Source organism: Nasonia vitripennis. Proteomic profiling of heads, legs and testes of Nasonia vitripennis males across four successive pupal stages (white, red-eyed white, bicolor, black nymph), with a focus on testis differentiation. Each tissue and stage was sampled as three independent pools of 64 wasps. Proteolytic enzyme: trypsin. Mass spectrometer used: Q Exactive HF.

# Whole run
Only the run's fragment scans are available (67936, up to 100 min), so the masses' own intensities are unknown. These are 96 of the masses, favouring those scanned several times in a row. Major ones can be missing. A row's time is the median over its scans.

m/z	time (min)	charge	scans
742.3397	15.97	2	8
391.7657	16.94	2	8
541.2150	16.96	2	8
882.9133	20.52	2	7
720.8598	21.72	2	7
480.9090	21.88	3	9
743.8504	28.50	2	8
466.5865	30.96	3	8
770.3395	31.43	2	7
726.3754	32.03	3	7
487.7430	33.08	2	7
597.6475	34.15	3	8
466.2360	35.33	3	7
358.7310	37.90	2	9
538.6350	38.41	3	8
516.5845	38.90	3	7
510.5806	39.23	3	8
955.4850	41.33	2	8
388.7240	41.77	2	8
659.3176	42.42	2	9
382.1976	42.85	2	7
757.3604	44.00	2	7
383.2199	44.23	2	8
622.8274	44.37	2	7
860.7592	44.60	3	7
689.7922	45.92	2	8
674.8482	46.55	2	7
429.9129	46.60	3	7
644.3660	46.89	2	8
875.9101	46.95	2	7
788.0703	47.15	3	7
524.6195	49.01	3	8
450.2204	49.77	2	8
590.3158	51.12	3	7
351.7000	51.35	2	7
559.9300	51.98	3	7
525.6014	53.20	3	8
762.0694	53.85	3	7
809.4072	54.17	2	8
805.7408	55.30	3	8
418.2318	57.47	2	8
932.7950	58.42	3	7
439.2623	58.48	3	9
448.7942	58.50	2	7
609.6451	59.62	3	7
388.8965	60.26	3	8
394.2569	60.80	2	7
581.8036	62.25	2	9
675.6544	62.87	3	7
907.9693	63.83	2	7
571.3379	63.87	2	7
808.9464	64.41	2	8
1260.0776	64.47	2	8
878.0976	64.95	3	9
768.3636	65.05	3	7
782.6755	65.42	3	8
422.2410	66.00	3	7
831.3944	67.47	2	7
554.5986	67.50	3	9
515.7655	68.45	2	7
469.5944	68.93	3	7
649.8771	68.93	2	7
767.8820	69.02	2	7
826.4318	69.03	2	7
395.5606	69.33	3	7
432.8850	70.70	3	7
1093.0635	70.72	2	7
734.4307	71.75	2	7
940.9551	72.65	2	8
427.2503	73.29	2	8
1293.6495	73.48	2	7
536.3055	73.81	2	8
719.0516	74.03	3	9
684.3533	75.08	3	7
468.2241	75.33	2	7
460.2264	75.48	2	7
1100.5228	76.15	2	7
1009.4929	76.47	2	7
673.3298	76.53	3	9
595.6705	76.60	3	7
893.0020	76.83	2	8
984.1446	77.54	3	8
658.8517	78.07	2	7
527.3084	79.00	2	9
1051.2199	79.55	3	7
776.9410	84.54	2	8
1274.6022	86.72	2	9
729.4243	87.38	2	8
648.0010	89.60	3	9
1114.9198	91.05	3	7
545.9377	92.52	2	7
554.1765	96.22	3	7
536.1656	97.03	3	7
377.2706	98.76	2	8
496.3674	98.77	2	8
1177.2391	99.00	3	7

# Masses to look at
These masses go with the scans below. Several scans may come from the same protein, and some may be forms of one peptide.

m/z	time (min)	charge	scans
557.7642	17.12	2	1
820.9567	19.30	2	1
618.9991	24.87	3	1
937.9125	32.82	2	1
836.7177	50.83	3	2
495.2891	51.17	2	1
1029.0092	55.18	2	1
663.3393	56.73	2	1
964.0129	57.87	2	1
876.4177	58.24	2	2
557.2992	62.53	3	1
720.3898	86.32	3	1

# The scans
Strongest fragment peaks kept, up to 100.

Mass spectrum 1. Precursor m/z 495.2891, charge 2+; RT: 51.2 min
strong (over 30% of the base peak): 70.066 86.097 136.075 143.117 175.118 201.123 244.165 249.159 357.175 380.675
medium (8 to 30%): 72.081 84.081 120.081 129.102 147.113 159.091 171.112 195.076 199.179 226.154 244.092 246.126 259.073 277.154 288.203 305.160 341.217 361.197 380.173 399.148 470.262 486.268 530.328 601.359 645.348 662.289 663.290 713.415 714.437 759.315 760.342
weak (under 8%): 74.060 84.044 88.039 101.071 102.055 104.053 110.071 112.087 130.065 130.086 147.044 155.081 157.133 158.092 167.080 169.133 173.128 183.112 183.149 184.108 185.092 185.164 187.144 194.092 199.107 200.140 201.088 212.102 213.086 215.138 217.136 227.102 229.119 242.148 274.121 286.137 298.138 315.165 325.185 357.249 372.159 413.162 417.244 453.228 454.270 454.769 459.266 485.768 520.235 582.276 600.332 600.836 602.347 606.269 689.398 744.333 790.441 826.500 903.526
Possible identities:
- YIDQIIPK - very high, 99%
Source protein: PUA domain-containing protein (100117852, A0A7M7G8K6)
Annotation:
147.113	y1
244.165	y2
357.249	y3
713.415	y6
826.500	y7
277.154	b2
520.235	b4
129.102	y1-H2O
130.086	y1-NH3
226.154	y2-H2O
249.159	a2
357.175	int. IDQ
470.262	int. IDQI
70.066	P immonium
84.044	Q-NH3 immonium
84.081	K-NH3 immonium
86.097	L/I immonium
88.039	D immonium
101.071	Q immonium
136.075	Y immonium
Likely also present: GLDPEALTGKYPPK, charge 3, m/z 495.94; its peaks: b2 171.112, b3 286.137, y3 341.217, y6 689.398, y7 790.441, y8 903.526

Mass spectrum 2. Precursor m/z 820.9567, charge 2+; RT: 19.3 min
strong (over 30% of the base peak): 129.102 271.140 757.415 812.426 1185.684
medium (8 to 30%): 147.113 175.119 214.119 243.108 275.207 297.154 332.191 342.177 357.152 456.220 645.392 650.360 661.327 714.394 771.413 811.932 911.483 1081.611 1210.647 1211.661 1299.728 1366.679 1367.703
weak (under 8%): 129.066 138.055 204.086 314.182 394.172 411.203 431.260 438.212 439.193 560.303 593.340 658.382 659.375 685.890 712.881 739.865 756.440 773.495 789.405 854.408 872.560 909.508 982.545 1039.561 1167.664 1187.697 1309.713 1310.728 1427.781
Possible identities:
- VNGANPSEVKEQIKK - high, 90%
Source protein: Thioredoxin domain-containing protein (100123082, A0A7M7G807)
Annotation:
147.113	y1
275.207	y2
645.392	y5
773.495	y6
872.560	y7
1185.684	y10
593.340	y10++
1299.728	y11
650.360	y11++
685.890	y12++
1427.781	y13
714.394	y13++
771.413	y14++
214.119	b2
271.140	b3
342.177	b4
456.220	b5
1366.679	b13
129.102	y1-H2O
1167.664	y10-H2O
438.212	b5-H2O
439.193	b5-NH3
314.182	a4
812.426	precursor-NH3++
129.066	int. GA
243.108	int. NGA
357.152	int. NGAN

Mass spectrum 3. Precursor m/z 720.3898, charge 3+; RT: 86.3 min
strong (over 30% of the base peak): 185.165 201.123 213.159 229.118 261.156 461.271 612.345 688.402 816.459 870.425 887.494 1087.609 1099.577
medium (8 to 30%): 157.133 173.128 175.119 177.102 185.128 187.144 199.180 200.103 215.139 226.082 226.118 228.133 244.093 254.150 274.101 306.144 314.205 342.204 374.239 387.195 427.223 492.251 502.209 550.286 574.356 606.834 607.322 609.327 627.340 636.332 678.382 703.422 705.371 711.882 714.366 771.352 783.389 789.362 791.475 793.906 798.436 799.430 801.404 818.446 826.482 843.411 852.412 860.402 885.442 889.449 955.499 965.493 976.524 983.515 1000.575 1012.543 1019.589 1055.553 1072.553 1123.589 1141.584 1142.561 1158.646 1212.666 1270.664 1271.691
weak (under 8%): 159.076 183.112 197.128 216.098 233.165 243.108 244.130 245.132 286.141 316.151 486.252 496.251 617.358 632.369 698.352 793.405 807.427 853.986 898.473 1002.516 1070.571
Possible identities:
- VLTGDLDSSLASLAQNLSINK - very high, 99%
Source protein: ENTH domain-containing protein (A0A7M7Q937)
Annotation:
261.156	y2
374.239	y3
461.271	y4
574.356	y5
688.402	y6
816.459	y7
887.494	y8
1000.575	y9
1087.609	y10
1158.646	y11
213.159	b2
314.205	b3
486.252	b5
714.366	b7
801.404	b8
1072.553	b11
244.130	y2-NH3
799.430	y7-NH3
1070.571	y10-NH3
965.493	y19-NH3++
783.389	b8-H2O
870.425	b9-H2O
1141.584	b12-H2O
185.165	a2
157.133	int. LA-CO
159.076	int. TG
173.128	int. SL-CO
183.112	int. SL-H2O
185.128	int. LA
187.144	int. LT-CO
197.128	int. LT-H2O
200.103	int. AQ
201.123	int. SL
215.139	int. LT
228.133	int. NL
229.118	int. DL
243.108	int. QN
274.101	int. TGD
286.141	int. GDL
316.151	int. LDS

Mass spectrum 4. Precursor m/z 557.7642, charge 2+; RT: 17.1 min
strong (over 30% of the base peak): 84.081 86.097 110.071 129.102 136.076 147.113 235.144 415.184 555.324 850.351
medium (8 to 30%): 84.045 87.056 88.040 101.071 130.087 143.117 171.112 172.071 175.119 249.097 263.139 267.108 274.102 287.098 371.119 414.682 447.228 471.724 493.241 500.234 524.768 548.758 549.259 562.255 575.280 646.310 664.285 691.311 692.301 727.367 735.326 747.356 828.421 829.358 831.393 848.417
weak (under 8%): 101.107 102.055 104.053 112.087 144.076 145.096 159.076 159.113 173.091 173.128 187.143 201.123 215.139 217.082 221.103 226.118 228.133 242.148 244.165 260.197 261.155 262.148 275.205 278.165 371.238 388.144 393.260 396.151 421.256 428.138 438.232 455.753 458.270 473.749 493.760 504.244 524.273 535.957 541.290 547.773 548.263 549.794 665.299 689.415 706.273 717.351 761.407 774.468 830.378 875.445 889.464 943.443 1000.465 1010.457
Possible identities:
- NGDTGDPSPVR - high, 90%
Source protein: Nicotinamide/nicotinic acid mononucleotide adenylyltransferase 1 (A0A7M7HBK0)
Annotation:
175.119	y1
371.238	y3
458.270	y4
555.324	y5
278.165	y5++
727.367	y7
828.421	y8
943.443	y9
1000.465	y10
172.071	b2
287.098	b3
388.144	b4
371.119	b4-NH3
428.138	b5-NH3
87.056	a1
144.076	a2
548.758	precursor-H2O++
274.102	int. GDT
88.040	D immonium
112.087	R-NH3 immonium

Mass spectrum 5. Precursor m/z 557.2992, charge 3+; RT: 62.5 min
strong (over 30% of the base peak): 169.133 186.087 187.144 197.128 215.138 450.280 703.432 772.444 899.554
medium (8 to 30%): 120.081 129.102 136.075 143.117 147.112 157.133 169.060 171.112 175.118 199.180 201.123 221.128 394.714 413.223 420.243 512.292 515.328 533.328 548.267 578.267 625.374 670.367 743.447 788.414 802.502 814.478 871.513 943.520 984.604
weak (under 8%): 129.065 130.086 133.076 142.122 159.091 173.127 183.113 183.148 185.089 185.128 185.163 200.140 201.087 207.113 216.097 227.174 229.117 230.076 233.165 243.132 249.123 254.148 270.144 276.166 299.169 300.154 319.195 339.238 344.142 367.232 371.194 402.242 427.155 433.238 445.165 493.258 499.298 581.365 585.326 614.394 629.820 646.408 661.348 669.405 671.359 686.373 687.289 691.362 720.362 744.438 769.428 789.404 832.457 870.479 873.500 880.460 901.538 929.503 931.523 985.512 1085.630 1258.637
Possible identities:
- GQILSSVDTVLGSTHR - high, 90%
Source protein: mRNA guanylyltransferase (A0A7M7HC32)
Annotation:
175.118	y1
413.223	y3
207.113	y3++
670.367	y6
769.428	y7
870.479	y8
985.512	y9
493.258	y9++
1258.637	y12
629.820	y12++
686.373	y13++
186.087	b2
299.169	b3
169.060	b2-NH3
Likely also present: TLPVGILTTAK, charge 2, m/z 557.35; its peaks: y1 147.112, b2 215.138, y3 319.195, y4 420.243, y5 533.328, b6 581.365, y6 646.408, y7 703.432, y8 802.502, y9 899.554

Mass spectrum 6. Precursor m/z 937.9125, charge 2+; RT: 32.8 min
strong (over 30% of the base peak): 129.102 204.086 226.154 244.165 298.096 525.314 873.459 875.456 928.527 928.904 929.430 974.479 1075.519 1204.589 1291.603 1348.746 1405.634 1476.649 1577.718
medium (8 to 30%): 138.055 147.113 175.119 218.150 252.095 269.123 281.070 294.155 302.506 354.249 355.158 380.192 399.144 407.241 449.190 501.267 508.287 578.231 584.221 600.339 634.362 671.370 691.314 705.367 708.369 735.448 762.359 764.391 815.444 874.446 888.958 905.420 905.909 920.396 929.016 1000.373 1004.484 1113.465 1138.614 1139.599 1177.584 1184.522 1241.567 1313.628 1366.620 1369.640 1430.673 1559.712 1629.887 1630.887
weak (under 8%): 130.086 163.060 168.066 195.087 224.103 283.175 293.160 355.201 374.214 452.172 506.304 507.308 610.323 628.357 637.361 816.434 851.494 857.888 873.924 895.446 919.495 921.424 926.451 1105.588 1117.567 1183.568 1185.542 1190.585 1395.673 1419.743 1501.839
Possible identities:
- C[+57.0215]HTANSEAELAIENC[+57.0215]R - very high, 99%
Source protein: J domain-containing protein (A0A7M7Q1C1)
Annotation:
175.119	y1
449.190	y3
578.231	y4
691.314	y5
762.359	y6
875.456	y7
1004.484	y8
1075.519	y9
1291.603	y11
1405.634	y12
1476.649	y13
1577.718	y14
857.888	y15++
298.096	b2
399.144	b3
584.221	b5
1000.373	b9
1113.465	b10
1184.522	b11
1559.712	y14-H2O
452.172	b4-H2O
928.904	precursor-H2O++
Likely also present: NGPKKPLPDNVIVQEPK, charge 2, m/z 937.03; its peaks: y1 147.113, y2 244.165, b3 269.123, y4 501.267, b5 525.314, b7 735.448, y10 1138.614, y12 1348.746, b15 1629.887

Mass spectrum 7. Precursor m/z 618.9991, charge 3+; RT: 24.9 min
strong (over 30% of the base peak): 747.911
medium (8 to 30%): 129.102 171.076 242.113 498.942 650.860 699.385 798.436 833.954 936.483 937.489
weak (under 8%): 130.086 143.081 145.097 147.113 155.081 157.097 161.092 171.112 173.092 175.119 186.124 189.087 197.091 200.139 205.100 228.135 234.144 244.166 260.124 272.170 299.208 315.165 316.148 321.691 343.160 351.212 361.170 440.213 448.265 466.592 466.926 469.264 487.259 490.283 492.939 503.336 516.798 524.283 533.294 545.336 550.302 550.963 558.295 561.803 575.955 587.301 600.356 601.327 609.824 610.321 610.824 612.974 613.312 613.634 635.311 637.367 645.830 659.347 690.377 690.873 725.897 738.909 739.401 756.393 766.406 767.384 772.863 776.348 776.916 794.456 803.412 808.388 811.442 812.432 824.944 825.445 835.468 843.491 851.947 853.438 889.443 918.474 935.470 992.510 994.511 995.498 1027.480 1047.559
Possible identities:
- STATPPPRPPPPTAGGTPR - very high, 99%
Source protein: ENTH domain-containing protein (A0A7M7Q937)
Annotation:
175.119	y1
272.170	y2
487.259	y5
558.295	y6
659.347	y7
756.393	y8
1047.559	y11
524.283	y11++
650.860	y13++
699.385	y14++
747.911	y15++
798.436	y16++
833.954	y17++
189.087	b2
260.124	b3
361.170	b4
550.302	b11++
690.377	y14-H2O++
690.873	y14-NH3++
738.909	y15-H2O++
739.401	y15-NH3++
824.944	y17-H2O++
825.445	y17-NH3++
171.076	b2-H2O
242.113	b3-H2O
343.160	b4-H2O
440.213	b5-H2O
161.092	a2
145.097	int. TA-CO
155.081	int. TA-H2O
173.092	int. TA
351.212	int. PPR
448.265	int. PPPR

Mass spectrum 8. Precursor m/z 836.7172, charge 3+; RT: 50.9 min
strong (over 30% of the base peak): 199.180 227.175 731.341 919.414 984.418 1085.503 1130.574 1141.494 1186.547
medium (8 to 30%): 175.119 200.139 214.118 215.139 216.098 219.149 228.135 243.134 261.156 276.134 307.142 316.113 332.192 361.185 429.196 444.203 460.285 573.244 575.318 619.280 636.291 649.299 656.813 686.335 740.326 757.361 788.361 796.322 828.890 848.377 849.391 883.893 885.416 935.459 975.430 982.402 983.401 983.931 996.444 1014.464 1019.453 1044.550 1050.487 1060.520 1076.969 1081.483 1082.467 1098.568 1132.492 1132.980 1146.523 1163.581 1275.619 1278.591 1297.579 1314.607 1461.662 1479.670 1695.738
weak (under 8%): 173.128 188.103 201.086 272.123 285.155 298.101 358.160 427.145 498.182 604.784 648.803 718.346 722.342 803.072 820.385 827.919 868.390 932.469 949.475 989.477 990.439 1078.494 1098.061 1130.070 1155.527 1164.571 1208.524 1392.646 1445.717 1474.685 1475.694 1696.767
Possible identities:
- LIEDAEAASESNDLDSC[+57.0215]IDKANK - very high, 99%
Source protein: J domain-containing protein (A0A7M7Q1C1)
Annotation:
261.156	y2
332.192	y3
460.285	y4
575.318	y5
935.459	y8
1050.487	y9
1163.581	y10
1278.591	y11
1392.646	y12
1479.670	y13
740.326	y13++
1695.738	y15
848.377	y15++
883.893	y16++
919.414	y17++
983.931	y18++
1019.453	y19++
1076.969	y20++
1141.494	y21++
227.175	b2
1146.523	y10-NH3
1461.662	y13-H2O
731.341	y13-H2O++
975.430	y18-NH3++
1132.492	y21-H2O++
1132.980	y21-NH3++
199.180	a2
272.123	int. AEA
298.101	int. EDA-H2O
316.113	int. EDA
358.160	int. IED
429.196	int. IEDA

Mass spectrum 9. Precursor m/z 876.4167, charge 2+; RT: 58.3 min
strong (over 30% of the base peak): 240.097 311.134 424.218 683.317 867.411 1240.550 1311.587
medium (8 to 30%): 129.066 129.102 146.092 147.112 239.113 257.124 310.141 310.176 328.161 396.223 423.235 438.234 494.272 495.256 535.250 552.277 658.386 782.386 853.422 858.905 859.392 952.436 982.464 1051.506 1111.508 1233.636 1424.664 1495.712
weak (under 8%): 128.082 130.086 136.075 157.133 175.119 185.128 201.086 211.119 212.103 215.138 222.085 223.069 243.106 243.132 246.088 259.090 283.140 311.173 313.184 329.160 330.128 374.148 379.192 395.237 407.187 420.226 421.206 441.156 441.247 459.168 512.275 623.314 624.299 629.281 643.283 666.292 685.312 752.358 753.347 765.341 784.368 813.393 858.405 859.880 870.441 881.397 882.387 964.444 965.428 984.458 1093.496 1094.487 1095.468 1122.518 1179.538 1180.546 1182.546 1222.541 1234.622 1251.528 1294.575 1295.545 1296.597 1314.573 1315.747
Possible identities:
- QQALAEEEAVMNQYK - very high, 99%
Source protein: ENTH domain-containing protein (A0A7M7Q937)
Annotation:
147.112	y1
310.176	y2
438.234	y3
552.277	y4
683.317	y5
782.386	y6
853.422	y7
982.464	y8
1111.508	y9
1240.550	y10
1311.587	y11
1424.664	y12
1495.712	y13
257.124	b2
328.161	b3
441.247	b4
129.102	y1-H2O
130.086	y1-NH3
420.226	y3-H2O
421.206	y3-NH3
535.250	y4-NH3
666.292	y5-NH3
1093.496	y9-H2O
1094.487	y9-NH3
1222.541	y10-H2O
239.113	b2-H2O
240.097	b2-NH3
311.134	b3-NH3
423.235	b4-H2O
424.218	b4-NH3
494.272	b5-H2O
495.256	b5-NH3
623.314	b6-H2O
624.299	b6-NH3
752.358	b7-H2O
753.347	b7-NH3
881.397	b8-H2O
882.387	b8-NH3
952.436	b9-H2O
1051.506	b10-H2O
1182.546	b11-H2O
1296.597	b12-H2O
867.411	precursor-H2O++
157.133	int. AL-CO
185.128	int. AL
201.086	int. AE
243.106	int. NQ
246.088	int. MN
259.090	int. EE
313.184	int. QAL
330.128	int. AEE
374.148	int. MNQ
459.168	int. AEEE
136.075	Y immonium

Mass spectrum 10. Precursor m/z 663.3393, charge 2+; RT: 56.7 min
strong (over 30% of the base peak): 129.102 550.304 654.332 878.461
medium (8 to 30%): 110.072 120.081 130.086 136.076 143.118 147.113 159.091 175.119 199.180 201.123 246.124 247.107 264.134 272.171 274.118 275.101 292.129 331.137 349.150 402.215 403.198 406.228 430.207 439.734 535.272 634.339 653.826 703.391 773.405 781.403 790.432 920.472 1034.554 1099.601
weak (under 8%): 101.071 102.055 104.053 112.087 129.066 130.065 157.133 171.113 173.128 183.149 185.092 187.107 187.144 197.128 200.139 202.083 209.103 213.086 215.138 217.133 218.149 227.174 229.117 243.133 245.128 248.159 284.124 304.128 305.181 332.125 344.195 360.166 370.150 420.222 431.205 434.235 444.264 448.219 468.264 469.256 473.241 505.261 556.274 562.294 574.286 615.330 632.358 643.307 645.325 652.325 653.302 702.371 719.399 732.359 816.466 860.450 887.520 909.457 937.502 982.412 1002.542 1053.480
Possible identities:
- QYGVPFVETSAK - very high, 99%
Source protein: Ras-like protein 1 (100114262, A0A7M7G7U4)
Annotation:
147.113	y1
218.149	y2
305.181	y3
406.228	y4
535.272	y5
634.339	y6
781.403	y7
878.461	y8
439.734	y8++
1034.554	y10
292.129	b2
349.150	b3
448.219	b4
129.102	y1-H2O
130.086	y1-NH3
200.139	y2-H2O
201.123	y2-NH3
860.450	y8-H2O
274.118	b2-H2O
275.101	b2-NH3
331.137	b3-H2O
332.125	b3-NH3
430.207	b4-H2O
773.405	b7-H2O
101.071	a1
264.134	a2
420.222	a4
654.332	precursor-H2O++
197.128	int. VP
217.133	int. PF-CO
229.117	int. VE
245.128	int. PF
344.195	int. VPF
473.241	int. PFVE
574.286	int. PFVET
102.055	E immonium
120.081	F immonium
136.076	Y immonium
Likely also present: GGSWFASFGRPR, charge 2, m/z 662.83; its peaks: y1 175.119, b3 202.083, y2 272.171, y5 632.358, y7 790.432, y8 937.502

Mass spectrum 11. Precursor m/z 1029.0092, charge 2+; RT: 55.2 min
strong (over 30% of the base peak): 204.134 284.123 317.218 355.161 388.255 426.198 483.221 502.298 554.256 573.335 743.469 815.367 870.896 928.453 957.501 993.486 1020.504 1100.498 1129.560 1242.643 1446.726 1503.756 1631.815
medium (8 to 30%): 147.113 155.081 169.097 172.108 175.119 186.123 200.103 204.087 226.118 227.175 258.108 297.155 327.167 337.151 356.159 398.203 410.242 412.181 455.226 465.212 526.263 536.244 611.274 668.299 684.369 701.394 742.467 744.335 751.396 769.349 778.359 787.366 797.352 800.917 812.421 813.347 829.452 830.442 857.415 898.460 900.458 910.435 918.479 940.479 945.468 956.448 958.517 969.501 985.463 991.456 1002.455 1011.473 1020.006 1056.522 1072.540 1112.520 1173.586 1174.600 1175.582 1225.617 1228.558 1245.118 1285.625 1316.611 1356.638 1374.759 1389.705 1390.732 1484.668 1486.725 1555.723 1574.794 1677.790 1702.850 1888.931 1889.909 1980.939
Possible identities:
- APGEAGAGGFLGDQQQANALGK - very high, 99%
Source protein: ENTH domain-containing protein (A0A7M7Q937)
Annotation:
147.113	y1
204.134	y2
317.218	y3
388.255	y4
502.298	y5
573.335	y6
701.394	y7
829.452	y8
1072.540	y10
1129.560	y11
1242.643	y12
1389.705	y13
1446.726	y14
1503.756	y15
1574.794	y16
1631.815	y17
1702.850	y18
993.486	y21++
169.097	b2
226.118	b3
355.161	b4
426.198	b5
483.221	b6
554.256	b7
611.274	b8
668.299	b9
815.367	b10
928.453	b11
1100.498	b13
1228.558	b14
1484.668	b16
1555.723	b17
186.123	y2-H2O
684.369	y7-NH3
812.421	y8-NH3
940.479	y9-NH3
1225.617	y12-NH3
1486.725	y15-NH3
337.151	b4-H2O
465.212	b6-H2O
536.244	b7-H2O
797.352	b10-H2O
910.435	b11-H2O
327.167	a4
398.203	a5
455.226	a6
526.263	a7
900.458	a11
1020.006	precursor-H2O++
155.081	int. PG
172.108	int. QA-CO
200.103	int. QA
258.108	int. GEA
284.123	int. PGE
412.181	int. PGEAG

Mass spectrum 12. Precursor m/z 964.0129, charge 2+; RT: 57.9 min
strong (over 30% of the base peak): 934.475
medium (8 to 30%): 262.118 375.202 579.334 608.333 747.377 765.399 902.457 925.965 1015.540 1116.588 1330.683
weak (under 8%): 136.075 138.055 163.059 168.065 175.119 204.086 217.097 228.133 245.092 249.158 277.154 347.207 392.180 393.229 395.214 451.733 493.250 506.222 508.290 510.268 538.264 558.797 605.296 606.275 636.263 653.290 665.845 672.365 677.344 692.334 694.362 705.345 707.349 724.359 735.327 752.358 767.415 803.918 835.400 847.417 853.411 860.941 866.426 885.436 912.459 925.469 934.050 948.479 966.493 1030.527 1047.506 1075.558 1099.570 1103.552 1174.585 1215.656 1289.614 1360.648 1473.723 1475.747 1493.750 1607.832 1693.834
Possible identities: unknown

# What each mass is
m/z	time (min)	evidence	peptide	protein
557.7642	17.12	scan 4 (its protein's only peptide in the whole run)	NGDTGDPSPVR	Nicotinamide/nicotinic acid mononucleotide adenylyltransferase 1 (A0A7M7HBK0) (rests on one peptide)
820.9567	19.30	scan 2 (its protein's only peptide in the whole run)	VNGANPSEVKEQIKK	Thioredoxin domain-containing protein (A0A7M7G807) (rests on one peptide)
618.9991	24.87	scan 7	STATPPPRPPPPTAGGTPR	ENTH domain-containing protein (A0A7M7Q937)
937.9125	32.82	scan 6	C[+57.0215]HTANSEAELAIENC[+57.0215]R	J domain-containing protein (A0A7M7Q1C1)
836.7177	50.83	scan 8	LIEDAEAASESNDLDSC[+57.0215]IDKANK	J domain-containing protein (A0A7M7Q1C1)
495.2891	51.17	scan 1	YIDQIIPK	PUA domain-containing protein (A0A7M7G8K6)
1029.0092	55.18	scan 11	APGEAGAGGFLGDQQQANALGK	ENTH domain-containing protein (A0A7M7Q937)
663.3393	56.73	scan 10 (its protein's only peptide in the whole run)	QYGVPFVETSAK	Ras-like protein 1 (A0A7M7G7U4) (rests on one peptide)
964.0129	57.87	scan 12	unknown	-
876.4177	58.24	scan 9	QQALAEEEAVMNQYK	ENTH domain-containing protein (A0A7M7Q937)
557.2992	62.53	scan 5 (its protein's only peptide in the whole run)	GQILSSVDTVLGSTHR	mRNA guanylyltransferase (A0A7M7HC32) (rests on one peptide)
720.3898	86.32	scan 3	VLTGDLDSSLASLAQNLSINK	ENTH domain-containing protein (A0A7M7Q937)

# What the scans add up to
- Scans 3, 7, 9 and 11: 4 peptides of ENTH domain-containing protein (A0A7M7Q937). These scans cover residues 353-367, 557-597 and 733-753 of its 882 residues.
- Scans 6 and 8: 2 peptides of J domain-containing protein (A0A7M7Q1C1). These scans cover residues 256-278 and 300-315 of its 482 residues.